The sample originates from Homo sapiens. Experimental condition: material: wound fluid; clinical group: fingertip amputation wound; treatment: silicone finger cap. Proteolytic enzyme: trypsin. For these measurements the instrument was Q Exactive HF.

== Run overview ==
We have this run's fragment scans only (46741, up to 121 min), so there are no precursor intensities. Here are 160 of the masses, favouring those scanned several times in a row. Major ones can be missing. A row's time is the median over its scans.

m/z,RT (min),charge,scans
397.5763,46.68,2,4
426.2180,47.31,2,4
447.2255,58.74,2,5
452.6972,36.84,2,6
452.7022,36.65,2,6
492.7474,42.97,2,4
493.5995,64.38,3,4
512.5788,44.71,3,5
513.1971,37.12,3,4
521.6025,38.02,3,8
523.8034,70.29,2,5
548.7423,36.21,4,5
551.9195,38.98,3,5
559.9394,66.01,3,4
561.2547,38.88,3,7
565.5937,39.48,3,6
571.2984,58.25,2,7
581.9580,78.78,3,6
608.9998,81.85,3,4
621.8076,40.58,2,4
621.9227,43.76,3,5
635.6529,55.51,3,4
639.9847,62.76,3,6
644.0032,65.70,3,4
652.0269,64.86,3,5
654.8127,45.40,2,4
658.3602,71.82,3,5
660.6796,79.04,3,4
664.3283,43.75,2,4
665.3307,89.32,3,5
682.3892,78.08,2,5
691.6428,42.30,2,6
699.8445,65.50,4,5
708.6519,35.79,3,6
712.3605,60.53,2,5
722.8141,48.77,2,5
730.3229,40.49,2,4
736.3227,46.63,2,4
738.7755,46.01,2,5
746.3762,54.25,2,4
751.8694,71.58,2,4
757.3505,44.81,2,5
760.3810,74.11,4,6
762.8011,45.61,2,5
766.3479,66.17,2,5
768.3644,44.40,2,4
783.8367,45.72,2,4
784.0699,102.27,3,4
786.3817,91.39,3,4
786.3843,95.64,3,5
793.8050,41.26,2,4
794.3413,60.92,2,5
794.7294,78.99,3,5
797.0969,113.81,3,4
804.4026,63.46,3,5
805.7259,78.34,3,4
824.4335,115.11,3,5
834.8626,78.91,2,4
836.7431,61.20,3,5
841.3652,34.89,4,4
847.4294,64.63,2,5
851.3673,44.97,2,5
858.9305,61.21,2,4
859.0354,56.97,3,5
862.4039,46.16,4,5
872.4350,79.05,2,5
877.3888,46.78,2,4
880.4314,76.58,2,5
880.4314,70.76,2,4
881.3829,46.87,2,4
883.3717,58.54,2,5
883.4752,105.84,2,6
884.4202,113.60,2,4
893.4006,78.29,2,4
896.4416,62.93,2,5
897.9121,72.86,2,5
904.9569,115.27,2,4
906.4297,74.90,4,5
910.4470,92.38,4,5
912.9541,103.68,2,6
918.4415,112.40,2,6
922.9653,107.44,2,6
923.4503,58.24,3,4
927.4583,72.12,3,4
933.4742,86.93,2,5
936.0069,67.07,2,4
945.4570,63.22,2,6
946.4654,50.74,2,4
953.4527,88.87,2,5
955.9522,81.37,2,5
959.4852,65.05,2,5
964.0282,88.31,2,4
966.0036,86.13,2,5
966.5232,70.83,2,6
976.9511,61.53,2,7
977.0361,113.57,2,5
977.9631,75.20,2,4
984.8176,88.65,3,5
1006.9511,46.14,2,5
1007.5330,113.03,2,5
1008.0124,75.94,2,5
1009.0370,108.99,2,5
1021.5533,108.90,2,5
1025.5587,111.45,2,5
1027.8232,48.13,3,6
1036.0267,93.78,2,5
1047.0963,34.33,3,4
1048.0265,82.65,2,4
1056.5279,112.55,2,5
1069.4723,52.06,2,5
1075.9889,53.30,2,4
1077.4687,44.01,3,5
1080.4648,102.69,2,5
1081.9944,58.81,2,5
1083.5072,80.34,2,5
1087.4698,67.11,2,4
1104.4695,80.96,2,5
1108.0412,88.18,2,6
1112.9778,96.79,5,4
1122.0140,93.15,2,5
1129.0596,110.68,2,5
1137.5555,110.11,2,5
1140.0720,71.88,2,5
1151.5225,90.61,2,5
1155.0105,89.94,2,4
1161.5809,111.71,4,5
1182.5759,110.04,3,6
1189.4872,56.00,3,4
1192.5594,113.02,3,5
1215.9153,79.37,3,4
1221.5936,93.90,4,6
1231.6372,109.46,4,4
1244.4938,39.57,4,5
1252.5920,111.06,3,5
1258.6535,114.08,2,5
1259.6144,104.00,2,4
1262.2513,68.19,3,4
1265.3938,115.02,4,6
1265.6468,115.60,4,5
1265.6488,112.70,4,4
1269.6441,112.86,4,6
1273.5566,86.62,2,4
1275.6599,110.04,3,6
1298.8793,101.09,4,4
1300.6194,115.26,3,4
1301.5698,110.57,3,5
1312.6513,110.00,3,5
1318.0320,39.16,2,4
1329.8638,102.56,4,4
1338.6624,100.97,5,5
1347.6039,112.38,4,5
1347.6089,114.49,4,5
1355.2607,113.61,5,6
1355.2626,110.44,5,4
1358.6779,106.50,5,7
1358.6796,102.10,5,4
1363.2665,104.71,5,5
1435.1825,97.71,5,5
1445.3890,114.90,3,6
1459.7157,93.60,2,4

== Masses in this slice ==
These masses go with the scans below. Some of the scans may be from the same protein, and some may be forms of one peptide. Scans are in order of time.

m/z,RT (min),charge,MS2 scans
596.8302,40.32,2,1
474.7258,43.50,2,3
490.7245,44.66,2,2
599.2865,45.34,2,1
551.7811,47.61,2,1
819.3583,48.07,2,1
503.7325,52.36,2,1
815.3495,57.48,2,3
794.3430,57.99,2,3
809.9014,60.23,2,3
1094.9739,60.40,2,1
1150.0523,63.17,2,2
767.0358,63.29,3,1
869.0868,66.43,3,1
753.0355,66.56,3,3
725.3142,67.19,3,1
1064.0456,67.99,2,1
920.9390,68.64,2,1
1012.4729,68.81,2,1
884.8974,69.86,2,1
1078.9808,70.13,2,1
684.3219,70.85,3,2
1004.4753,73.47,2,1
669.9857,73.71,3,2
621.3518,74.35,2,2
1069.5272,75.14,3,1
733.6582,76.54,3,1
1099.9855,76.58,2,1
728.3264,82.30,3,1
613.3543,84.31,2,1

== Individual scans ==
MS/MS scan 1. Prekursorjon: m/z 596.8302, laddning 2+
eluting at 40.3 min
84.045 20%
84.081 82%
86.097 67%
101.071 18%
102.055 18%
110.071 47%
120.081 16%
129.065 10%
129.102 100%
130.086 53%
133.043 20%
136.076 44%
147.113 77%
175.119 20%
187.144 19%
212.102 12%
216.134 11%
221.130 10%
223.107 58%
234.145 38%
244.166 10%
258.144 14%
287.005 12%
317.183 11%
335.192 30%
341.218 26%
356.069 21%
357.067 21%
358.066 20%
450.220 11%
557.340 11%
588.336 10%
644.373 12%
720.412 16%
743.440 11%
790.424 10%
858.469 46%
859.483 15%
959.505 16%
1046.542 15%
First choice: SRVTISVDTSK (near certain, 99%)
From: Immunoglobulin heavy variable 4-34 (IGHV4-34, P06331) (or a close relative)
Interpreted peaks: 147.113 (y1), 234.145 (y2), 335.192 (y3), 450.220 (y4), 557.340 (b5), 644.373 (b6), 743.440 (b7), 858.469 (b8), 1046.542 (b10), 129.102 (y1-H2O), 130.086 (y1-NH3), 216.134 (y2-H2O), 317.183 (y3-H2O), 84.081 (Imm-K-NH3), 86.097 (Imm-L/I)

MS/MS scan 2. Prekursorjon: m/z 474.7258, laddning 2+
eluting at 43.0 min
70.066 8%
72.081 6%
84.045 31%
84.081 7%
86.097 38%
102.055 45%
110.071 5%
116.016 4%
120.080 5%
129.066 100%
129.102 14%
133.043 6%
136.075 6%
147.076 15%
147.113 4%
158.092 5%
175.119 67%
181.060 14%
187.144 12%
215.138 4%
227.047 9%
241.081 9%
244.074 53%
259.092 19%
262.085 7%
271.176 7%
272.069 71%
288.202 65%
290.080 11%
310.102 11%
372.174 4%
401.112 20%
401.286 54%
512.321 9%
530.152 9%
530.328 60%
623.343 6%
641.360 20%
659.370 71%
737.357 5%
First choice: EC[Carbamidomethyl]EEIIR (near certain, 99%)
From: Fibrinogen beta chain (FGB, P02675)
Interpreted peaks: 175.119 (y1), 288.202 (y2), 401.286 (y3), 530.328 (y4), 659.370 (y5), 290.080 (b2), 158.092 (y1-NH3), 271.176 (y2-NH3), 512.321 (y4-H2O), 641.360 (y5-H2O), 272.069 (b2-H2O), 401.112 (b3-H2O), 530.152 (b4-H2O), 102.055 (a1), 262.085 (a2), 241.081 (int EE-H2O), 259.092 (int EE), 372.174 (int EEI), 84.045 (Imm-E-H2O), 86.097 (Imm-L/I), 133.043 (Imm-C(cam))

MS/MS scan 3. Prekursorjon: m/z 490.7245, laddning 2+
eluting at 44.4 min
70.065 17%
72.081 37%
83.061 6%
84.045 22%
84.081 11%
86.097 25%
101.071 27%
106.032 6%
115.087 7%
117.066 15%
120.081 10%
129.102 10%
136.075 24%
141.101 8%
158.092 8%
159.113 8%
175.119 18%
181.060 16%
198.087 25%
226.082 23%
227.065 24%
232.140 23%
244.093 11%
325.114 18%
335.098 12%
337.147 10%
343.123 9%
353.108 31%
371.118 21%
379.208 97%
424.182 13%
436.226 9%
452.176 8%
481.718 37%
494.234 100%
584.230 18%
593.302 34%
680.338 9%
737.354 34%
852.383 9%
First choice: QDGSVDFGR (near certain, 99%)
From: Fibrinogen beta chain (FGB, P02675)
Interpreted peaks: 175.119 (y1), 232.140 (y2), 379.208 (y3), 494.234 (y4), 593.302 (y5), 680.338 (y6), 737.354 (y7), 852.383 (y8), 244.093 (b2), 158.092 (y1-NH3), 226.082 (b2-H2O), 227.065 (b2-NH3), 371.118 (b4-NH3), 584.230 (b6-H2O), 101.071 (a1), 481.718 (precursor-H2O++), 72.081 (Imm-V), 84.045 (Imm-Q-NH3), 120.081 (Imm-F)

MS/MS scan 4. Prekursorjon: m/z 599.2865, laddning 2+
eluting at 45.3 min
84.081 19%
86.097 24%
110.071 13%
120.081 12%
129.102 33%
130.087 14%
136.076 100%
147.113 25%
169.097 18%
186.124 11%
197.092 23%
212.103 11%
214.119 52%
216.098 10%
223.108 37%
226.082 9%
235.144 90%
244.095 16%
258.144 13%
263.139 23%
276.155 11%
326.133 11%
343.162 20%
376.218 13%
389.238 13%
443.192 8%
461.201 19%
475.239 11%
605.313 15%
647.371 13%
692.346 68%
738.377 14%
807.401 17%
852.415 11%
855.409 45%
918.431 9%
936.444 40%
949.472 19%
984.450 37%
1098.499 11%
First choice: VNEYSSELEK (near certain, 99%)
From: Fibrinogen beta chain (FGB, P02675)
Interpreted peaks: 147.113 (y1), 276.155 (y2), 389.238 (y3), 605.313 (y5), 692.346 (y6), 855.409 (y7), 984.450 (y8), 1098.499 (y9), 214.119 (b2), 343.162 (b3), 129.102 (y1-H2O), 130.087 (y1-NH3), 258.144 (y2-H2O), 197.092 (b2-NH3), 326.133 (b3-NH3), 186.124 (a2), 216.098 (int NE-CO), 226.082 (int NE-H2O), 244.095 (int NE), 84.081 (Imm-K-NH3), 86.097 (Imm-L/I), 136.076 (Imm-Y)

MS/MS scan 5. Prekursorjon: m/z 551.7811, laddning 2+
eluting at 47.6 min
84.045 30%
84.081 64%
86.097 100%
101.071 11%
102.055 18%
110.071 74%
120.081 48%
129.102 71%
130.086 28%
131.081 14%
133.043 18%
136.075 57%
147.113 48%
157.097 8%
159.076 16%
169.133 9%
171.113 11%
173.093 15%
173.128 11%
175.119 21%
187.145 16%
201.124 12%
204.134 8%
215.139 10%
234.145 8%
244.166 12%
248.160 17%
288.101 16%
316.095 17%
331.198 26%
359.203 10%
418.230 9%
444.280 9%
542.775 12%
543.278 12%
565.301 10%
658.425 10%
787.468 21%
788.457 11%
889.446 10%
First choice: [Delta:H(2)C(2)]-EC[Carbamidomethyl]EEIIRK (toss-up, 40%)
From: Fibrinogen beta chain (FGB, P02675), if the peptide is right
Interpreted peaks: 147.113 (y1), 658.425 (y5), 787.468 (y6), 316.095 (b2), 129.102 (y1-H2O), 130.086 (y1-NH3), 288.101 (a2), 542.775 (precursor-H2O++), 543.278 (precursor-NH3++), 84.045 (Imm-E-H2O), 84.081 (Imm-K-NH3), 86.097 (Imm-L/I), 102.055 (Imm-E), 133.043 (Imm-C(cam))

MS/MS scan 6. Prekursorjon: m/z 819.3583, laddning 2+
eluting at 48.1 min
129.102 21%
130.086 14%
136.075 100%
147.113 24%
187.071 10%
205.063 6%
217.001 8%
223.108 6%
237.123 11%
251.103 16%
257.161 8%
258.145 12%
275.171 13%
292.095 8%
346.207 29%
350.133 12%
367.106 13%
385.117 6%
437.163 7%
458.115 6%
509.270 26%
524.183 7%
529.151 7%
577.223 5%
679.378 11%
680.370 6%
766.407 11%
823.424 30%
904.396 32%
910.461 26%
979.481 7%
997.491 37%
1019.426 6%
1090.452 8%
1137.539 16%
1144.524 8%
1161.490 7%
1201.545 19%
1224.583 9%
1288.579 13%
First choice: ADYSGM[Oxidation]SSGSGLYAQK (near certain, 99%)
From: Serpin B13 (SERPINB13, Q9UIV8)
Interpreted peaks: 147.113 (y1), 275.171 (y2), 346.207 (y3), 509.270 (y4), 679.378 (y6), 766.407 (y7), 823.424 (y8), 910.461 (y9), 997.491 (y10), 1144.524 (y11), 1201.545 (y12), 1288.579 (y13), 187.071 (b2), 350.133 (b3), 437.163 (b4), 129.102 (y1-H2O), 130.086 (y1-NH3), 257.161 (y2-H2O), 258.145 (y2-NH3), 979.481 (y10-H2O), 1224.583 (y13-CH4SO), 577.223 (b6-CH4SO), 205.063 (int GM[Oxidation]), 223.108 (int YS-CO), 251.103 (int YS), 292.095 (int SGM[Oxidation]), 136.075 (Imm-Y)

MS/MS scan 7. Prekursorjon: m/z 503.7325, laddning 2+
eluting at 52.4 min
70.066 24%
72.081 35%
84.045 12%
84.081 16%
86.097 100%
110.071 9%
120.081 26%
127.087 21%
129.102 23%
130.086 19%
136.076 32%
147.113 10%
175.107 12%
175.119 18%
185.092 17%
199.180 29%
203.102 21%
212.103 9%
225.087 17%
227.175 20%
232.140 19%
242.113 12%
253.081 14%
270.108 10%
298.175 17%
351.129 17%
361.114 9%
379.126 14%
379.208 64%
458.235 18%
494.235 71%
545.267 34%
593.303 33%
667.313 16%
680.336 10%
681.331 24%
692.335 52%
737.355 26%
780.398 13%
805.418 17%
Against scan 3, this peptide measures about 26.02 Da heavier. Recurring here: scan 3's y1, y2, y3, y4, y5, y6 and y7. Moved by the same mass: that scan's b2 to 270.108.
First choice: [Delta:H(2)C(2)]-QDGSVDFGR (very likely, 85%)
From: Fibrinogen beta chain (FGB, P02675)
Interpreted peaks: 175.119 (y1), 232.140 (y2), 379.208 (y3), 494.235 (y4), 593.303 (y5), 680.336 (y6), 737.355 (y7), 270.108 (b2), 253.081 (b2-NH3), 127.087 (a1), 242.113 (a2), 72.081 (Imm-V), 84.045 (Imm-Q-NH3), 120.081 (Imm-F)

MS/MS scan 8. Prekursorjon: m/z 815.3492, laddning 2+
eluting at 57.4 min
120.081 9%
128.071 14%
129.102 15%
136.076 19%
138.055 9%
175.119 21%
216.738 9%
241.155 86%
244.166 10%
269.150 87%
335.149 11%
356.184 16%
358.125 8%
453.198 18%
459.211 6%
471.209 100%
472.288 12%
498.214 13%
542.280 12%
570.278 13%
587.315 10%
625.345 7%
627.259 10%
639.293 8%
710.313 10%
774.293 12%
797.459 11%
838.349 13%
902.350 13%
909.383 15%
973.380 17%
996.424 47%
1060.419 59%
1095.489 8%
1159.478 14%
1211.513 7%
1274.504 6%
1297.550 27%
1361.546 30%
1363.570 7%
First choice: [Delta:H(2)C(2)]-LESDVSAQM[Oxidation]EYC[Carbamidomethyl]R (very likely, 90%)
From: Fibrinogen beta chain (FGB, P02675)
Interpreted peaks: 175.119 (y1), 335.149 (y2), 498.214 (y3), 627.259 (y4), 774.293 (y5), 902.350 (y6), 973.380 (y7), 1060.419 (y8), 1159.478 (y9), 1274.504 (y10), 1361.546 (y11), 269.150 (b2), 356.184 (b3), 471.209 (b4), 570.278 (b5), 838.349 (y6-CH4SO), 996.424 (y8-CH4SO), 1095.489 (y9-CH4SO), 1297.550 (y11-CH4SO), 453.198 (b4-H2O), 639.293 (b6-H2O), 241.155 (a2), 542.280 (a5), 136.076 (Imm-Y)

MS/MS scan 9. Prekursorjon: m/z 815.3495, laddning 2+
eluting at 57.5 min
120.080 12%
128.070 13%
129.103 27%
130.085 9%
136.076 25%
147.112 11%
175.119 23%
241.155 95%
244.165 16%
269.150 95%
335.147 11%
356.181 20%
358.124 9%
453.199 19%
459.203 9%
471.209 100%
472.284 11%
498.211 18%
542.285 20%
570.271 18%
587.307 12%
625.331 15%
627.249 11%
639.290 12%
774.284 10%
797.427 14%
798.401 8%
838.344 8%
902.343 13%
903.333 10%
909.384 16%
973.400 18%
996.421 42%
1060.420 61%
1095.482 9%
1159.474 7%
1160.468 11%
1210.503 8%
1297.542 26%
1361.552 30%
Same precursor as scan 8 and at about the same time. Recurring here: scan 8's y3, y4, y5, y6, y7, y8, y9 and y11.
First choice: [Delta:H(2)C(2)]-LESDVSAQM[Oxidation]EYC[Carbamidomethyl]R (very likely, 90%)
From: Fibrinogen beta chain (FGB, P02675)
Interpreted peaks: 175.119 (y1), 335.147 (y2), 498.211 (y3), 627.249 (y4), 774.284 (y5), 902.343 (y6), 973.400 (y7), 1060.420 (y8), 1159.474 (y9), 1361.552 (y11), 269.150 (b2), 356.181 (b3), 471.209 (b4), 570.271 (b5), 838.344 (y6-CH4SO), 909.384 (y7-CH4SO), 996.421 (y8-CH4SO), 1095.482 (y9-CH4SO), 1297.542 (y11-CH4SO), 453.199 (b4-H2O), 639.290 (b6-H2O), 241.155 (a2), 136.076 (Imm-Y), 1160.468 (y9 isotope)

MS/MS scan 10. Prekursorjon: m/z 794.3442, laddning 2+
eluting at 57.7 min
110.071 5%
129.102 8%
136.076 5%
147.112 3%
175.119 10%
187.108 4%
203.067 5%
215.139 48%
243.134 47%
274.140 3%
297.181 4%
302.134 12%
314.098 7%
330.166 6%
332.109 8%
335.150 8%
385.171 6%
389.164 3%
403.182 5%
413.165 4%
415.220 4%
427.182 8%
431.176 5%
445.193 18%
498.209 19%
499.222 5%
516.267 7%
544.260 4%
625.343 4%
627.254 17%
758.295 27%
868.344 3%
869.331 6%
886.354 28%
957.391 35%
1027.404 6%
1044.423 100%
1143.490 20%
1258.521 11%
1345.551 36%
Relative to scan 8, this peptide measures about 42.01 Da lighter. Recurring here: that scan's y1, y2, y3 and y4.
First choice: LESDVSAQMEYC[Carbamidomethyl]R (near certain, 99%)
From: Fibrinogen beta chain (FGB, P02675)
Interpreted peaks: 175.119 (y1), 335.150 (y2), 498.209 (y3), 627.254 (y4), 758.295 (y5), 886.354 (y6), 957.391 (y7), 1044.423 (y8), 1143.490 (y9), 1258.521 (y10), 1345.551 (y11), 243.134 (b2), 330.166 (b3), 445.193 (b4), 544.260 (b5), 868.344 (y6-H2O), 869.331 (y6-NH3), 1027.404 (y8-NH3), 427.182 (b4-H2O), 215.139 (a2), 516.267 (a5), 187.108 (int VS), 203.067 (int SD), 302.134 (int SDV), 314.098 (int ESD-H2O), 332.109 (int ESD), 389.164 (int SDVS), 431.176 (int ESDV), 136.076 (Imm-Y)

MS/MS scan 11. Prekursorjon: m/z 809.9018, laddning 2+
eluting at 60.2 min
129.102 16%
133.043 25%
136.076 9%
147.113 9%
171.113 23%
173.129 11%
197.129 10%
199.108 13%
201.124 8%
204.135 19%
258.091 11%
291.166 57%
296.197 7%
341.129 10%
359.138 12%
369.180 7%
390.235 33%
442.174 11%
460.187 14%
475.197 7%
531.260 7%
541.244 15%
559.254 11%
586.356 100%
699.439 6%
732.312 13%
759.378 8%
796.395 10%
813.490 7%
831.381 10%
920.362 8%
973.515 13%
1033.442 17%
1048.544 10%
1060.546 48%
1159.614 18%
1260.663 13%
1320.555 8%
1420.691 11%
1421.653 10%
First choice: TPC[Carbamidomethyl]TVSC[Carbamidomethyl]NIPVVSGK (near certain, 99%)
From: Fibrinogen beta chain (FGB, P02675)
Interpreted peaks: 147.113 (y1), 204.135 (y2), 291.166 (y3), 390.235 (y4), 586.356 (y6), 699.439 (y7), 813.490 (y8), 973.515 (y9), 1060.546 (y10), 1159.614 (y11), 1260.663 (y12), 1420.691 (y13), 759.378 (y14++), 199.108 (b2), 359.138 (b3), 460.187 (b4), 559.254 (b5), 920.362 (b8), 1033.442 (b9), 129.102 (y1-H2O), 341.129 (b3-H2O), 442.174 (b4-H2O), 541.244 (b5-H2O), 171.113 (a2), 531.260 (a5), 173.129 (int TV-CO), 197.129 (int PV), 201.124 (int TV), 258.091 (int PC[Carbamidomethyl]), 296.197 (int PVV), 475.197 (int SC[Carbamidomethyl]NI), 133.043 (Imm-C(cam))

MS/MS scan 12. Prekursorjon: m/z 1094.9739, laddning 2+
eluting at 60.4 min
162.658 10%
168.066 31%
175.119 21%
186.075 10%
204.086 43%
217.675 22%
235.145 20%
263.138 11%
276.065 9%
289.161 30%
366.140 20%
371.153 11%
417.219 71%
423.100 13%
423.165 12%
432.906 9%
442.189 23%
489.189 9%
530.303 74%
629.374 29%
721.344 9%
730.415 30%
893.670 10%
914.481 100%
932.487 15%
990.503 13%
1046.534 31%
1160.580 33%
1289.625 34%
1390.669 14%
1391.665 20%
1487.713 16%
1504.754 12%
First choice: VYC[Carbamidomethyl]DM[Oxidation]NTENGGW[Oxidation]TVIQNR (very likely, 90%)
From: Fibrinogen beta chain (FGB, P02675)
Interpreted peaks: 175.119 (y1), 289.161 (y2), 417.219 (y3), 530.303 (y4), 629.374 (y5), 730.415 (y6), 932.487 (y7), 1046.534 (y9), 1160.580 (y10), 1289.625 (y11), 1390.669 (y12), 263.138 (b2), 423.165 (b3), 914.481 (y7-H2O), 235.145 (a2), 276.065 (int C[Carbamidomethyl]D), 423.100 (int C[Carbamidomethyl]DM[Oxidation]), 1391.665 (y12 isotope)

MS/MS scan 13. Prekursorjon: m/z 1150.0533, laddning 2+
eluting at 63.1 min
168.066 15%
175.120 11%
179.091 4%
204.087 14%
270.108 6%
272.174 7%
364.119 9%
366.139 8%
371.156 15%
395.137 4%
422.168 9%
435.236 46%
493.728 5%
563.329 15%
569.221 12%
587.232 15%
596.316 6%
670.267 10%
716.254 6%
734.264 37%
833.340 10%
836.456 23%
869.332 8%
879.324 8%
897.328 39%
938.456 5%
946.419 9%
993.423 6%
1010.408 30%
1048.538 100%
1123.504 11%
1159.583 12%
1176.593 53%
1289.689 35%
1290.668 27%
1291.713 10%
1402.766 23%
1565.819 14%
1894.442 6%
First choice: [Delta:H(2)C(2)]-GGETSEM[Oxidation]YLIQPDSSVKPYR (very likely, 90%)
From: Fibrinogen beta chain (FGB, P02675)
Interpreted peaks: 175.120 (y1), 435.236 (y3), 563.329 (y4), 836.456 (y7), 1048.538 (y9), 1176.593 (y10), 1289.689 (y11), 1402.766 (y12), 1565.819 (y13), 270.108 (b3), 371.156 (b4), 587.232 (b6), 734.264 (b7), 897.328 (b8), 1010.408 (b9), 1123.504 (b10), 1159.583 (y10-NH3), 569.221 (b6-H2O), 670.267 (b7-CH4SO), 716.254 (b7-H2O), 879.324 (b8-H2O), 946.419 (b9-CH4SO), 869.332 (a8), 364.119 (int SEM[Oxidation])

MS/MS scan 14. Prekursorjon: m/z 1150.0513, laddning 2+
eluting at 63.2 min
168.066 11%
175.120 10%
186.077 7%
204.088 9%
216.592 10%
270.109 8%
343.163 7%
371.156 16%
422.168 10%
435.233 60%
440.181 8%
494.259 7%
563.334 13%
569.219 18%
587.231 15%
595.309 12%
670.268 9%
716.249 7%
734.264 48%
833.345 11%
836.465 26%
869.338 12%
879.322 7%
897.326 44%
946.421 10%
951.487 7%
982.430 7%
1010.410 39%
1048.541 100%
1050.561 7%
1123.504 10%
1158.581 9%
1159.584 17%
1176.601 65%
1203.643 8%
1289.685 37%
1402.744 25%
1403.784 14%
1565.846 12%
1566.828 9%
The same precursor as scan 13 and at about the same time. The peaks in common include scan 13's y1, y3, y4, y7, y9, y10, y11 and y13.
First choice: [Delta:H(2)C(2)]-GGETSEM[Oxidation]YLIQPDSSVKPYR (very likely, 90%)
From: Fibrinogen beta chain (FGB, P02675)
Interpreted peaks: 175.120 (y1), 435.233 (y3), 563.334 (y4), 836.465 (y7), 951.487 (y8), 1048.541 (y9), 1176.601 (y10), 1289.685 (y11), 1565.846 (y13), 270.109 (b3), 371.156 (b4), 587.231 (b6), 734.264 (b7), 897.326 (b8), 1010.410 (b9), 1123.504 (b10), 1158.581 (y10-H2O), 1159.584 (y10-NH3), 440.181 (b5-H2O), 569.219 (b6-H2O), 670.268 (b7-CH4SO), 716.249 (b7-H2O), 879.322 (b8-H2O), 946.421 (b9-CH4SO), 343.163 (a4), 869.338 (a8)

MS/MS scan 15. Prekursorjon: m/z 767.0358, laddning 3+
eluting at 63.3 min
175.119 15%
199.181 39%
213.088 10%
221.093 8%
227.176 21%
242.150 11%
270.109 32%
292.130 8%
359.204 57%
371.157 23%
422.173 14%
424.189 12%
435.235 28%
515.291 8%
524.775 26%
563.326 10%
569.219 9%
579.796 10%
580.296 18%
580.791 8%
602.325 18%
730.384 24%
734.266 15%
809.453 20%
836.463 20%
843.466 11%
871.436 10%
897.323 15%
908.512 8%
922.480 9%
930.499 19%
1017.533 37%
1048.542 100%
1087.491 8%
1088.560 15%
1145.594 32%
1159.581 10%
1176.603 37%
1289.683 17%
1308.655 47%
The same neutral mass as scan 14, at another charge and at about the same time. The peaks in common include scan 14's b8, y1, y3, y4, y7, y9, y10 and y11.
First choice: [Delta:H(2)C(2)]-GGETSEM[Oxidation]YLIQPDSSVKPYR (very likely, 85%)
From: Fibrinogen beta chain (FGB, P02675)
Interpreted peaks: 175.119 (y1), 435.235 (y3), 563.326 (y4), 836.463 (y7), 1048.542 (y9), 524.775 (y9++), 1176.603 (y10), 1289.683 (y11), 270.109 (b3), 371.157 (b4), 734.266 (b7), 897.323 (b8), 1159.581 (y10-NH3), 579.796 (y10-H2O++), 580.296 (y10-NH3++), 569.219 (b6-H2O), 199.181 (int LI-CO), 213.088 (int PD), 227.176 (int LI), 242.150 (int IQ), 424.189 (int M[Oxidation]YL)

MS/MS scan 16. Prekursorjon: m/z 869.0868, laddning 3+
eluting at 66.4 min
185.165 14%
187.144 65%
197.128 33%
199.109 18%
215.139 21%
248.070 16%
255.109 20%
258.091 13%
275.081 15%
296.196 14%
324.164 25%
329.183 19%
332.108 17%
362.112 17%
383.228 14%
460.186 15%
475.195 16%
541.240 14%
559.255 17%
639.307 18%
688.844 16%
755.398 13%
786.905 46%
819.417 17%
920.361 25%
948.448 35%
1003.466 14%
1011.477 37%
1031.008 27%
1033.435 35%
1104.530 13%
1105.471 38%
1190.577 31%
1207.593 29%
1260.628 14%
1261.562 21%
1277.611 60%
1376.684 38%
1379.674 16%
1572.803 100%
First choice: TPC[Carbamidomethyl]TVSC[Carbamidomethyl]NIPVVSGK[Carbamidomethyl]EC[Carbamidomethyl]EEIIR (toss-up, 40%)
From: Fibrinogen beta chain (FGB, P02675), if the peptide is right
Interpreted peaks: 948.448 (y7), 1190.577 (y9), 1277.611 (y10), 639.307 (y10++), 1376.684 (y11), 688.844 (y11++), 1572.803 (y13), 786.905 (y13++), 199.109 (b2), 460.186 (b4), 559.255 (b5), 920.361 (b8), 1033.435 (b9), 541.240 (b5-H2O), 197.128 (int PV), 248.070 (int SC[Carbamidomethyl]), 258.091 (int PC[Carbamidomethyl]), 275.081 (int C[Carbamidomethyl]N), 296.196 (int PVV), 362.112 (int SC[Carbamidomethyl]N), 383.228 (int PVVS), 475.195 (int K[Carbamidomethyl]EC[Carbamidomethyl])

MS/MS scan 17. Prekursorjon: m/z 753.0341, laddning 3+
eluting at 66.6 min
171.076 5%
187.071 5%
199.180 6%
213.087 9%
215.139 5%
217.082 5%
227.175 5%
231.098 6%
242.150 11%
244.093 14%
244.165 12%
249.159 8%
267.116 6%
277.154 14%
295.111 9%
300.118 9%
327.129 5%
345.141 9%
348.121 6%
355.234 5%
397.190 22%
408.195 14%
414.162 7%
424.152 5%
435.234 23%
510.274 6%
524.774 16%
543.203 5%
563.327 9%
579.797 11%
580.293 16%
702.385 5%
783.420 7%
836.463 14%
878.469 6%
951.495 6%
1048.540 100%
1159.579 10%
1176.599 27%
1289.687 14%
Relative to scan 15, the neutral mass is about 42.01 Da lighter. Recurring here: that scan's y3, y4, y7, y9, y9++, y10 and y11.
First choice: GGETSEMYLIQPDSSVKPYR (near certain, 99%)
From: Fibrinogen beta chain (FGB, P02675)
Interpreted peaks: 435.234 (y3), 563.327 (y4), 836.463 (y7), 951.495 (y8), 1048.540 (y9), 524.774 (y9++), 1176.599 (y10), 1289.687 (y11), 783.420 (y13++), 244.093 (b3), 345.141 (b4), 1159.579 (y10-NH3), 579.797 (y10-H2O++), 580.293 (y10-NH3++), 327.129 (b4-H2O), 414.162 (b5-H2O), 543.203 (b6-H2O), 187.071 (int GE), 199.180 (int LI-CO), 213.087 (int PD), 217.082 (int SE), 227.175 (int LI), 231.098 (int ET), 242.150 (int IQ), 249.159 (int YL-CO), 267.116 (int MY-CO), 277.154 (int YL), 295.111 (int MY), 300.118 (int PDS), 348.121 (int SEM), 355.234 (int LIQ), 408.195 (int MYL), 424.152 (int EMY)

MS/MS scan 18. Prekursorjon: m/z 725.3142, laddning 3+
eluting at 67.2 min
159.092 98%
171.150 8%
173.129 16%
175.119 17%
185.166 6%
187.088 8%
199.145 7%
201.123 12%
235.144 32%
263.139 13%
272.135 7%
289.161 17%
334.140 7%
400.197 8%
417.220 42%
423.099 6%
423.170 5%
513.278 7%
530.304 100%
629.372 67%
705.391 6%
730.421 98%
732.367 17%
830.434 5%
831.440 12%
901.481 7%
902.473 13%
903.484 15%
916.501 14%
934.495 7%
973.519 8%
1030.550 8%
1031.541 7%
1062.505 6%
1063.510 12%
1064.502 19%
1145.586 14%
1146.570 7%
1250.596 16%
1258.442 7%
Relative to scan 12, this peptide measures about 15.01 Da lighter. The peaks in common include that scan's b2, b3, y1, y2, y3, y4, y5 and y6.
First choice: VYC[Carbamidomethyl]DM[Oxidation]NTEN[Deamidated]GGWTVIQNR (very likely, 95%)
From: Fibrinogen beta chain (FGB, P02675)
Interpreted peaks: 175.119 (y1), 289.161 (y2), 417.220 (y3), 530.304 (y4), 629.372 (y5), 730.421 (y6), 916.501 (y7), 973.519 (y8), 1030.550 (y9), 263.139 (b2), 423.170 (b3), 1258.442 (b11), 272.135 (y2-NH3), 400.197 (y3-NH3), 513.278 (y4-NH3), 235.144 (a2), 173.129 (int TV-CO), 201.123 (int TV), 423.099 (int C[Carbamidomethyl]DM[Oxidation]), 159.092 (Imm-W)

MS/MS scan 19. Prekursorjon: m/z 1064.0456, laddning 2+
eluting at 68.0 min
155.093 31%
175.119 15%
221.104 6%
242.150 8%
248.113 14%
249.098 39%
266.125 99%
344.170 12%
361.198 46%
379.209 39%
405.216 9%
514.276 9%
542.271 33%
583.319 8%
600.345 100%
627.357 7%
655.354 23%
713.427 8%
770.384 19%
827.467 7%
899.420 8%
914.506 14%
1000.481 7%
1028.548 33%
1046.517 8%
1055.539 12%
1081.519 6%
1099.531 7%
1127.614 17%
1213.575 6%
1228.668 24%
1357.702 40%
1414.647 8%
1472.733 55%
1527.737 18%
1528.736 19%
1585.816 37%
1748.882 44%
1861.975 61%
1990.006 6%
First choice: HQLYIDETVNSNIPTNLR (near certain, 99%)
From: Fibrinogen beta chain (FGB, P02675)
Interpreted peaks: 175.119 (y1), 600.345 (y5), 713.427 (y6), 827.467 (y7), 914.506 (y8), 1028.548 (y9), 1127.614 (y10), 1228.668 (y11), 1357.702 (y12), 1472.733 (y13), 1585.816 (y14), 1748.882 (y15), 1861.975 (y16), 1990.006 (y17), 266.125 (b2), 379.209 (b3), 542.271 (b4), 655.354 (b5), 770.384 (b6), 899.420 (b7), 1000.481 (b8), 1099.531 (b9), 1213.575 (b10), 1414.647 (b12), 1527.737 (b13), 583.319 (y5-NH3), 248.113 (b2-H2O), 249.098 (b2-NH3), 361.198 (b3-H2O), 1081.519 (b9-H2O), 514.276 (a4), 627.357 (a5), 1055.539 (precursor-NH3++), 242.150 (int QL), 405.216 (int QLY), 1528.736 (b13 isotope)

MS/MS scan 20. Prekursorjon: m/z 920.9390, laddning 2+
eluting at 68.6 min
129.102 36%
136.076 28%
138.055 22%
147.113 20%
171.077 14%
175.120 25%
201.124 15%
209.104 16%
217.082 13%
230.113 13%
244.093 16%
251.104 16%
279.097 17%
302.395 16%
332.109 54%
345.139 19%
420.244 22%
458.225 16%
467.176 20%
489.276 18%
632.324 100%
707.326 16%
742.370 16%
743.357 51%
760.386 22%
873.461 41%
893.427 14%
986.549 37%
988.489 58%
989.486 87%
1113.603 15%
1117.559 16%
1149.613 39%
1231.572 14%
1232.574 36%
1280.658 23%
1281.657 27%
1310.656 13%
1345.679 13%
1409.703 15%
Relative to scan 17, the neutral mass is about 416.22 Da lighter. Shared peaks include that scan's b3 and b4. Shifted by that mass: that scan's y4 to 147.113 (y1 here), y7 to 420.244 (y4 here), y9 to 632.324 (y6 here), y10 to 760.386 (y7 here), y11 to 873.461 (y8 here).
First choice: GGETSEMYLIQPDSSVK (near certain, 99%)
From: Fibrinogen beta chain (FGB, P02675)
Interpreted peaks: 147.113 (y1), 420.244 (y4), 632.324 (y6), 760.386 (y7), 873.461 (y8), 986.549 (y9), 1149.613 (y10), 1280.658 (y11), 1409.703 (y12), 244.093 (b3), 345.139 (b4), 129.102 (y1-H2O), 742.370 (y7-H2O), 743.357 (y7-NH3), 217.082 (int SE), 136.076 (Imm-Y), 1281.657 (y11 isotope)

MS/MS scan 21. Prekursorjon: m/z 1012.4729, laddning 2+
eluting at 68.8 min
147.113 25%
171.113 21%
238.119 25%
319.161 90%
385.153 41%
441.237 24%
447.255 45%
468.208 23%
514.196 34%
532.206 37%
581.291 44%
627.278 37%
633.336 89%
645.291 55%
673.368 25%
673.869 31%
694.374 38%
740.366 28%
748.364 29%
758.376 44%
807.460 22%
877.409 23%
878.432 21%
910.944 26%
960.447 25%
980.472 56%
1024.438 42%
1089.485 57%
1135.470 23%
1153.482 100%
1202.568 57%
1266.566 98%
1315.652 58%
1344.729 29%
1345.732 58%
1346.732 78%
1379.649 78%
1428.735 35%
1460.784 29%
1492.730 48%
First choice: M[Oxidation]GPTELLIEM[Oxidation]EDWKGDK (near certain, 99%)
From: Fibrinogen beta chain (FGB, P02675)
Interpreted peaks: 147.113 (y1), 319.161 (y3), 447.255 (y4), 633.336 (y5), 748.364 (y6), 877.409 (y7), 1024.438 (y8), 1153.482 (y9), 1266.566 (y10), 1379.649 (y11), 1492.730 (y12), 532.206 (b5), 645.291 (b6), 758.376 (b7), 960.447 (y8-CH4SO), 1089.485 (y9-CH4SO), 1135.470 (y9-H2O), 1202.568 (y10-CH4SO), 1315.652 (y11-CH4SO), 1428.735 (y12-CH4SO), 238.119 (b3-CH4SO), 385.153 (b4-H2O), 468.208 (b5-CH4SO), 514.196 (b5-H2O), 581.291 (b6-CH4SO), 627.278 (b6-H2O), 694.374 (b7-CH4SO), 740.366 (b7-H2O), 807.460 (b8-CH4SO), 980.472 (precursor-CH4SO++), 441.237 (int PTEL)

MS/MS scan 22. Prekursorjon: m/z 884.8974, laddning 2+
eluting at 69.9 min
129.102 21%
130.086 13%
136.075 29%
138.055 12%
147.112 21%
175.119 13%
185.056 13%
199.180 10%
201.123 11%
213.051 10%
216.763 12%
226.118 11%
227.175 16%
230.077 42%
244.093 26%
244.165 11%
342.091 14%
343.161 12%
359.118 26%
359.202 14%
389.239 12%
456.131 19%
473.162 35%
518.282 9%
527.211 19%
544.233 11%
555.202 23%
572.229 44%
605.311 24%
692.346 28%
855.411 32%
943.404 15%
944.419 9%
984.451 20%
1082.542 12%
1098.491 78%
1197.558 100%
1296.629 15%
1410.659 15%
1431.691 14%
Relative to scan 4, this peptide measures about 571.22 Da heavier. Shared peaks include that scan's y1, y3, y5, y6, y7, y8 and y9.
First choice: DNENVVNEYSSELEK (near certain, 99%)
From: Fibrinogen beta chain (FGB, P02675)
Interpreted peaks: 147.112 (y1), 389.239 (y3), 518.282 (y4), 605.311 (y5), 692.346 (y6), 855.411 (y7), 984.451 (y8), 1098.491 (y9), 1197.558 (y10), 1296.629 (y11), 1410.659 (y12), 230.077 (b2), 359.118 (b3), 473.162 (b4), 572.229 (b5), 129.102 (y1-H2O), 130.086 (y1-NH3), 213.051 (b2-NH3), 342.091 (b3-NH3), 456.131 (b4-NH3), 555.202 (b5-NH3), 544.233 (a5), 244.093 (int NE), 343.161 (int ENV), 136.075 (Imm-Y)

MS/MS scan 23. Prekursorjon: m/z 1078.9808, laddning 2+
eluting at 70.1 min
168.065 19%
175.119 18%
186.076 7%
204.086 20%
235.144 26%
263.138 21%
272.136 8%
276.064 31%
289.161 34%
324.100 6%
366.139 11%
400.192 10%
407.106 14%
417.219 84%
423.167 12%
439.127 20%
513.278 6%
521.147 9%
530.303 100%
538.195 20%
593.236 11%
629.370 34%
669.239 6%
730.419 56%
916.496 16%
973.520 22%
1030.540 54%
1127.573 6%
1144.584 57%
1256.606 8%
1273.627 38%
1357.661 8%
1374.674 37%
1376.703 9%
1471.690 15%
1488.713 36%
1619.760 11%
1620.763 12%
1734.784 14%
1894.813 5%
Compared with scan 12, this peptide measures about 31.99 Da lighter. Recurring here: scan 12's b2, b3, y1, y2, y3, y4, y5 and y6.
First choice: VYC[Carbamidomethyl]DMNTENGGWTVIQNR (near certain, 99%)
From: Fibrinogen beta chain (FGB, P02675)
Interpreted peaks: 175.119 (y1), 289.161 (y2), 417.219 (y3), 530.303 (y4), 629.370 (y5), 730.419 (y6), 916.496 (y7), 973.520 (y8), 1030.540 (y9), 1144.584 (y10), 1273.627 (y11), 1374.674 (y12), 1488.713 (y13), 1619.760 (y14), 1734.784 (y15), 1894.813 (y16), 263.138 (b2), 423.167 (b3), 538.195 (b4), 669.239 (b5), 272.136 (y2-NH3), 400.192 (y3-NH3), 513.278 (y4-NH3), 1256.606 (y11-NH3), 1471.690 (y13-NH3), 235.144 (a2), 276.064 (int C[Carbamidomethyl]D), 324.100 (int YC[Carbamidomethyl]), 407.106 (int C[Carbamidomethyl]DM), 439.127 (int YC[Carbamidomethyl]D), 521.147 (int C[Carbamidomethyl]DMN), 1620.763 (y14 isotope)

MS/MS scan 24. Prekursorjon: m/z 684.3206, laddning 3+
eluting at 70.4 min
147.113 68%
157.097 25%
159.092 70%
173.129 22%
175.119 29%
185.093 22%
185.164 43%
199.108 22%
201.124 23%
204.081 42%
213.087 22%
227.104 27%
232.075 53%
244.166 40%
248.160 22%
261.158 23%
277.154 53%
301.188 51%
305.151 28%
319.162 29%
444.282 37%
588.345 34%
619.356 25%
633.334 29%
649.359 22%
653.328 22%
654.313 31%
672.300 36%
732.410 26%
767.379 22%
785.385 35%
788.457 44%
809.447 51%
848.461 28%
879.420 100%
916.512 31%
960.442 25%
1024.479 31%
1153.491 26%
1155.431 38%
First choice: [Carbamyl]-MGPTELLIEM[Oxidation]EDWKGDK (long shot, 35%)
From: Fibrinogen beta chain (FGB, P02675), if the peptide is right
Interpreted peaks: 147.113 (y1), 319.162 (y3), 633.334 (y5), 1153.491 (y9), 232.075 (b2), 672.300 (b6), 785.385 (b7), 960.442 (y8-CH4SO), 767.379 (b7-H2O), 204.081 (a2), 159.092 (Imm-W)

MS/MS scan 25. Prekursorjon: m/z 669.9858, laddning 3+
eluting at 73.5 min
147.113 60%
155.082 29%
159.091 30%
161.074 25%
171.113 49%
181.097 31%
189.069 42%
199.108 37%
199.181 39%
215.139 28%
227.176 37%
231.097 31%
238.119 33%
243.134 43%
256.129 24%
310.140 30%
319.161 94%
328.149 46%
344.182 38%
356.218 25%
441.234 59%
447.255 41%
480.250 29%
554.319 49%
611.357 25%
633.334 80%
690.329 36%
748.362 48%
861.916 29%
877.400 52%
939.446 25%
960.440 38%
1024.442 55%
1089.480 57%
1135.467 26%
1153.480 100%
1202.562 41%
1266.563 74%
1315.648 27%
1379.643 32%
Relative to scan 21, this peptide measures about 16.00 Da lighter. Shared peaks include that scan's y4, y5, y6, y7, y8, y9, y10 and y11.
First choice: MGPTELLIEM[Oxidation]EDWKGDK (near certain, 99%)
From: Fibrinogen beta chain (FGB, P02675)
Interpreted peaks: 147.113 (y1), 319.161 (y3), 447.255 (y4), 633.334 (y5), 748.362 (y6), 877.400 (y7), 1024.442 (y8), 1153.480 (y9), 1266.563 (y10), 1379.643 (y11), 690.329 (y11++), 861.916 (y14++), 189.069 (b2), 960.440 (y8-CH4SO), 1089.480 (y9-CH4SO), 1135.467 (y9-H2O), 1202.562 (y10-CH4SO), 1315.648 (y11-CH4SO), 161.074 (a2), 155.082 (int GP), 171.113 (int PT-CO), 181.097 (int PT-H2O), 199.108 (int PT), 199.181 (int LL-CO), 215.139 (int EL-CO), 227.176 (int LL), 231.097 (int TE), 238.119 (int GPT-H2O), 243.134 (int EL), 256.129 (int GPT), 310.140 (int PTE-H2O), 328.149 (int PTE), 344.182 (int TEL), 356.218 (int ELL), 441.234 (int PTEL), 554.319 (int PTELL), 159.091 (Imm-W)

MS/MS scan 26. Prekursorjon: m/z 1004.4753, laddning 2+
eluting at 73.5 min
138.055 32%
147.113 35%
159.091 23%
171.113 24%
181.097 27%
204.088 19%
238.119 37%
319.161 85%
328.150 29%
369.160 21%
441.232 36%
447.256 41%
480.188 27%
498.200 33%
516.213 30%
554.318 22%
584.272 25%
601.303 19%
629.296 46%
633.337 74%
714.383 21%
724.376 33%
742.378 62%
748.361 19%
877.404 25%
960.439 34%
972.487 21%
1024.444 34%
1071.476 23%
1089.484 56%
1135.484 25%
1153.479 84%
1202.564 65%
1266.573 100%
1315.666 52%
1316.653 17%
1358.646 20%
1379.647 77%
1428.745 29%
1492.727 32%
Same neutral mass as scan 25, in a different charge state and at about the same time. Recurring here: that scan's y4, y5, y6, y7, y8, y9, y10 and y11.
First choice: MGPTELLIEM[Oxidation]EDWKGDK (near certain, 99%)
From: Fibrinogen beta chain (FGB, P02675)
Interpreted peaks: 147.113 (y1), 319.161 (y3), 447.256 (y4), 633.337 (y5), 748.361 (y6), 877.404 (y7), 1024.444 (y8), 1153.479 (y9), 1266.573 (y10), 1379.647 (y11), 1492.727 (y12), 516.213 (b5), 629.296 (b6), 742.378 (b7), 960.439 (y8-CH4SO), 1089.484 (y9-CH4SO), 1135.484 (y9-H2O), 1202.564 (y10-CH4SO), 1428.745 (y12-CH4SO), 369.160 (b4-H2O), 498.200 (b5-H2O), 724.376 (b7-H2O), 601.303 (a6), 714.383 (a7), 328.150 (int PTE), 441.232 (int PTEL), 554.318 (int PTELL), 159.091 (Imm-W)

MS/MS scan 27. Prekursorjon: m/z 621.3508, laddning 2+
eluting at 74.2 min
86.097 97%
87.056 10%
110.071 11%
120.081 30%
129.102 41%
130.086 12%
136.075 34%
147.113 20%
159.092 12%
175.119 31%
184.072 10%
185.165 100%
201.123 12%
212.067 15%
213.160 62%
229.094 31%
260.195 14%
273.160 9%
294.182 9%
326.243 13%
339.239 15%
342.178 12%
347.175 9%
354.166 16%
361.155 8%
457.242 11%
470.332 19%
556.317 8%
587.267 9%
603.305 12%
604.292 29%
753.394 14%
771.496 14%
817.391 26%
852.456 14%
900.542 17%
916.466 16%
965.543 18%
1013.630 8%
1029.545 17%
First choice: LVLVNM[Oxidation]VYFK (near certain, 99%)
From: Serpin B13 (SERPINB13, Q9UIV8)
Interpreted peaks: 147.113 (y1), 294.182 (y2), 457.242 (y3), 556.317 (y4), 817.391 (y6), 916.466 (y7), 1029.545 (y8), 213.160 (b2), 326.243 (b3), 129.102 (y1-H2O), 130.086 (y1-NH3), 753.394 (y6-CH4SO), 852.456 (y7-CH4SO), 965.543 (y8-CH4SO), 185.165 (a2), 361.155 (int VNM[Oxidation]), 86.097 (Imm-L/I), 87.056 (Imm-N), 120.081 (Imm-F), 136.075 (Imm-Y)

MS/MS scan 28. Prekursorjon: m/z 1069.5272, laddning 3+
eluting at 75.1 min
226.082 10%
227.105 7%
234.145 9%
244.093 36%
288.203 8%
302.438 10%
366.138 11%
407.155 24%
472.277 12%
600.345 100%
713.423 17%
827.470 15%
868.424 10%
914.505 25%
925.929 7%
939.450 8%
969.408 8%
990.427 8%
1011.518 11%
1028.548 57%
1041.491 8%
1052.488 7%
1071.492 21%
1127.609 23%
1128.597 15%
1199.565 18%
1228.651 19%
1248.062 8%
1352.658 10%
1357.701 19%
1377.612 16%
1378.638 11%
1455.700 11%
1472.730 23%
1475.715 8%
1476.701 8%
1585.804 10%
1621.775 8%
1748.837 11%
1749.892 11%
Relative to scan 19, this peptide measures about 1079.48 Da heavier. The peaks in common include that scan's y7, y8, y9, y10, y11, y12, y13 and y14.
First choice: NEYSSELEKHQLYIDETVNSNIPTNLR (near certain, 99%)
From: Fibrinogen beta chain (FGB, P02675)
Interpreted peaks: 288.203 (y2), 600.345 (y5), 713.423 (y6), 827.470 (y7), 914.505 (y8), 1028.548 (y9), 1127.609 (y10), 1228.651 (y11), 1357.701 (y12), 1472.730 (y13), 1585.804 (y14), 244.093 (b2), 407.155 (b3), 1352.658 (b23++), 1011.518 (y9-NH3), 1455.700 (y13-NH3), 226.082 (b2-H2O)

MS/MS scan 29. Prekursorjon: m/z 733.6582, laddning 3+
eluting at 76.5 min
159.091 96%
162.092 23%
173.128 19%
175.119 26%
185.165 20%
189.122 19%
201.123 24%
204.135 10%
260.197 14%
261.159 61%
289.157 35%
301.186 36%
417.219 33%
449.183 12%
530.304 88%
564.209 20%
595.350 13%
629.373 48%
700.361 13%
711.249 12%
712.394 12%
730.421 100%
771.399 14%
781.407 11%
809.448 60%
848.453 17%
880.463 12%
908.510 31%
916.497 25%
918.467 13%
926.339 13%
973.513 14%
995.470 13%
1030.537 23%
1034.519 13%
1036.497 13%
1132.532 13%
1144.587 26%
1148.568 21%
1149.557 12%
Relative to scan 12, this peptide measures about 10.02 Da heavier. The peaks in common include scan 12's y1, y3, y4, y5 and y6.
First choice: [Delta:H(2)C(2)]-VYC[Carbamidomethyl]DM[Oxidation]NTENGGWTVIQNR (very likely, 90%)
From: Fibrinogen beta chain (FGB, P02675)
Interpreted peaks: 175.119 (y1), 417.219 (y3), 530.304 (y4), 629.373 (y5), 730.421 (y6), 916.497 (y7), 973.513 (y8), 1030.537 (y9), 1144.587 (y10), 289.157 (b2), 449.183 (b3), 564.209 (b4), 711.249 (b5), 926.339 (b7), 261.159 (a2), 173.128 (int TV-CO), 201.123 (int TV), 159.091 (Imm-W)

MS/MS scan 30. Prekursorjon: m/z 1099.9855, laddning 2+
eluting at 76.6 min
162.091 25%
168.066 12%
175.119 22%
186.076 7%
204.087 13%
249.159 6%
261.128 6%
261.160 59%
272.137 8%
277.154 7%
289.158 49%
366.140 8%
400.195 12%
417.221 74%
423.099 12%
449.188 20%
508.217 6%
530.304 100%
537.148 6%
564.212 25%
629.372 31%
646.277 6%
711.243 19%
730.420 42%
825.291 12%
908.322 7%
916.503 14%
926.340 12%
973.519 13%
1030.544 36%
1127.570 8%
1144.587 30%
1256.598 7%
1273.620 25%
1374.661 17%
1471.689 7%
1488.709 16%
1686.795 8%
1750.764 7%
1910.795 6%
The same neutral mass as scan 29, at another charge and at about the same time. The peaks in common include that scan's y3, y4, y5, y6, y7, y8, y9 and y10.
First choice: [Delta:H(2)C(2)]-VYC[Carbamidomethyl]DM[Oxidation]NTENGGWTVIQNR (very likely, 90%)
From: Fibrinogen beta chain (FGB, P02675)
Interpreted peaks: 175.119 (y1), 417.221 (y3), 530.304 (y4), 629.372 (y5), 730.420 (y6), 916.503 (y7), 973.519 (y8), 1030.544 (y9), 1144.587 (y10), 1273.620 (y11), 1374.661 (y12), 1488.709 (y13), 1750.764 (y15), 289.158 (b2), 449.188 (b3), 564.212 (b4), 711.243 (b5), 825.291 (b6), 926.340 (b7), 1910.795 (b16), 272.137 (y2-NH3), 400.195 (y3-NH3), 1127.570 (y10-NH3), 1256.598 (y11-NH3), 1471.689 (y13-NH3), 908.322 (b7-H2O), 261.160 (a2), 423.099 (int C[Carbamidomethyl]DM[Oxidation])

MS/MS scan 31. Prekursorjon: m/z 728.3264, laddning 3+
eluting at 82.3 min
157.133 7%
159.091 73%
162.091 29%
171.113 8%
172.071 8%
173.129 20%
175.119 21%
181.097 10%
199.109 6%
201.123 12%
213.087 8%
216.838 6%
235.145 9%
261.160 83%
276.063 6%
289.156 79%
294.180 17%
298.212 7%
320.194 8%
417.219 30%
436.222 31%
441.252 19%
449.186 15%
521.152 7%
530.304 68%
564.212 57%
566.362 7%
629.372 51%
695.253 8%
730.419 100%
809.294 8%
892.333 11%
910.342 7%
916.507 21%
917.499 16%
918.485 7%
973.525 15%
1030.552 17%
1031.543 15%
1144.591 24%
Relative to scan 29, this peptide measures about 16.00 Da lighter. Shared peaks include scan 29's y3, y4, y5, y6, y7, y8, y9 and y10. Shifted by that mass: that scan's b5 to 695.253, b7 to 910.342.
First choice: [Delta:H(2)C(2)]-VYC[Carbamidomethyl]DMNTENGGWTVIQNR (very likely, 90%)
From: Fibrinogen beta chain (FGB, P02675)
Interpreted peaks: 175.119 (y1), 417.219 (y3), 530.304 (y4), 629.372 (y5), 730.419 (y6), 916.507 (y7), 973.525 (y8), 1030.552 (y9), 1144.591 (y10), 289.156 (b2), 449.186 (b3), 564.212 (b4), 695.253 (b5), 809.294 (b6), 910.342 (b7), 892.333 (b7-H2O), 261.160 (a2), 172.071 (int NG), 173.129 (int TV-CO), 201.123 (int TV), 276.063 (int C[Carbamidomethyl]D), 521.152 (int C[Carbamidomethyl]DMN), 159.091 (Imm-W)

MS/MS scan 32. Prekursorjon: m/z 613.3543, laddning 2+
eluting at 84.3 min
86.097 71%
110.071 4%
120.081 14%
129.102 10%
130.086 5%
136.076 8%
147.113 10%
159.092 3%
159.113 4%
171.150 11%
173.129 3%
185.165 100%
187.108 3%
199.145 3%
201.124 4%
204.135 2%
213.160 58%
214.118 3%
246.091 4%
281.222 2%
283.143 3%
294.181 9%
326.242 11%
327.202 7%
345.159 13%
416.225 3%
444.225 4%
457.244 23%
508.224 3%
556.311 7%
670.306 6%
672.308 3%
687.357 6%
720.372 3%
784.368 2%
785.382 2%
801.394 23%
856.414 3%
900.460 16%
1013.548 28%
Relative to scan 27, this peptide measures about 15.99 Da lighter. The peaks in common include that scan's b2, b3, y1, y2, y3 and y4. Shifted by that mass: scan 27's y6 to 801.394, y7 to 900.460, y8 to 1013.548.
First choice: LVLVNMVYFK (near certain, 99%)
From: Serpin B13 (SERPINB13, Q9UIV8)
Interpreted peaks: 147.113 (y1), 294.181 (y2), 457.244 (y3), 556.311 (y4), 687.357 (y5), 801.394 (y6), 900.460 (y7), 1013.548 (y8), 213.160 (b2), 326.242 (b3), 129.102 (y1-H2O), 130.086 (y1-NH3), 784.368 (y6-NH3), 185.165 (a2), 214.118 (int VN), 246.091 (int NM), 327.202 (int LVN), 345.159 (int VNM), 444.225 (int VNMV), 508.224 (int NMVY), 86.097 (Imm-L/I), 120.081 (Imm-F), 136.076 (Imm-Y)

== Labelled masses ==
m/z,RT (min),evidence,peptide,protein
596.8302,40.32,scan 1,SRVTISVDTSK,IGHV4-34 (or a close relative)
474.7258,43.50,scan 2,EC[Carbamidomethyl]EEIIR,FGB
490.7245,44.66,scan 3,QDGSVDFGR,FGB
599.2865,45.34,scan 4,VNEYSSELEK,FGB
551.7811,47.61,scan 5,[Delta:H(2)C(2)]-EC[Carbamidomethyl]EEIIRK (only a guess),"FGB, if the peptide is right"
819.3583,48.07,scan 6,ADYSGM[Oxidation]SSGSGLYAQK,SERPINB13
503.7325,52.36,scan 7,[Delta:H(2)C(2)]-QDGSVDFGR,FGB
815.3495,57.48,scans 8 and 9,[Delta:H(2)C(2)]-LESDVSAQM[Oxidation]EYC[Carbamidomethyl]R,FGB
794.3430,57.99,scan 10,LESDVSAQMEYC[Carbamidomethyl]R,FGB
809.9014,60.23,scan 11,TPC[Carbamidomethyl]TVSC[Carbamidomethyl]NIPVVSGK,FGB
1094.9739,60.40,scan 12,VYC[Carbamidomethyl]DM[Oxidation]NTENGGW[Oxidation]TVIQNR,FGB
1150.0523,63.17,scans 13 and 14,[Delta:H(2)C(2)]-GGETSEM[Oxidation]YLIQPDSSVKPYR,FGB
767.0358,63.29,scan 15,[Delta:H(2)C(2)]-GGETSEM[Oxidation]YLIQPDSSVKPYR,FGB
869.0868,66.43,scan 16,TPC[Carbamidomethyl]TVSC[Carbamidomethyl]NIPVVSGK[Carbamidomethyl]EC[Carbamidomethyl]EEIIR (only a guess),"FGB, if the peptide is right"
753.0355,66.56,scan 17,GGETSEMYLIQPDSSVKPYR,FGB
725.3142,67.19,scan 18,VYC[Carbamidomethyl]DM[Oxidation]NTEN[Deamidated]GGWTVIQNR,FGB
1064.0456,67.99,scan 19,HQLYIDETVNSNIPTNLR,FGB
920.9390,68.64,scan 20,GGETSEMYLIQPDSSVK,FGB
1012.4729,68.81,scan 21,M[Oxidation]GPTELLIEM[Oxidation]EDWKGDK,FGB
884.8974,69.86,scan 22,DNENVVNEYSSELEK,FGB
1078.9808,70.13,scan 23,VYC[Carbamidomethyl]DMNTENGGWTVIQNR,FGB
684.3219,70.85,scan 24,[Carbamyl]-MGPTELLIEM[Oxidation]EDWKGDK (only a guess),"FGB, if the peptide is right"
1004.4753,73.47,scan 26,MGPTELLIEM[Oxidation]EDWKGDK,FGB
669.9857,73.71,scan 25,MGPTELLIEM[Oxidation]EDWKGDK,FGB
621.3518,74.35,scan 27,LVLVNM[Oxidation]VYFK,SERPINB13
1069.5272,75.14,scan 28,NEYSSELEKHQLYIDETVNSNIPTNLR,FGB
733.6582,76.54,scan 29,[Delta:H(2)C(2)]-VYC[Carbamidomethyl]DM[Oxidation]NTENGGWTVIQNR,FGB
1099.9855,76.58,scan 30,[Delta:H(2)C(2)]-VYC[Carbamidomethyl]DM[Oxidation]NTENGGWTVIQNR,FGB
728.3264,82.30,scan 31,[Delta:H(2)C(2)]-VYC[Carbamidomethyl]DMNTENGGWTVIQNR,FGB
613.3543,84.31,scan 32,LVLVNMVYFK,SERPINB13

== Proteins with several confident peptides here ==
- Scans 2, 3, 4, 7, 8, 9, 10, 11, 12, 13, 14, 15, 17, 18, 19, 20, 21, 22, 23, 25, 26, 28, 29, 30 and 31: 12 peptides of Fibrinogen beta chain (FGB, P02675). These scans cover residues 164-196, 212-246, 248-294 and 335-351 of its 491 residues. Scans 5, 16 and 24 may belong here too.
- Scans 6, 27 and 32: 2 peptides of Serpin B13 (SERPINB13, Q9UIV8). These scans cover residues 175-184 and 314-329 of its 391 residues.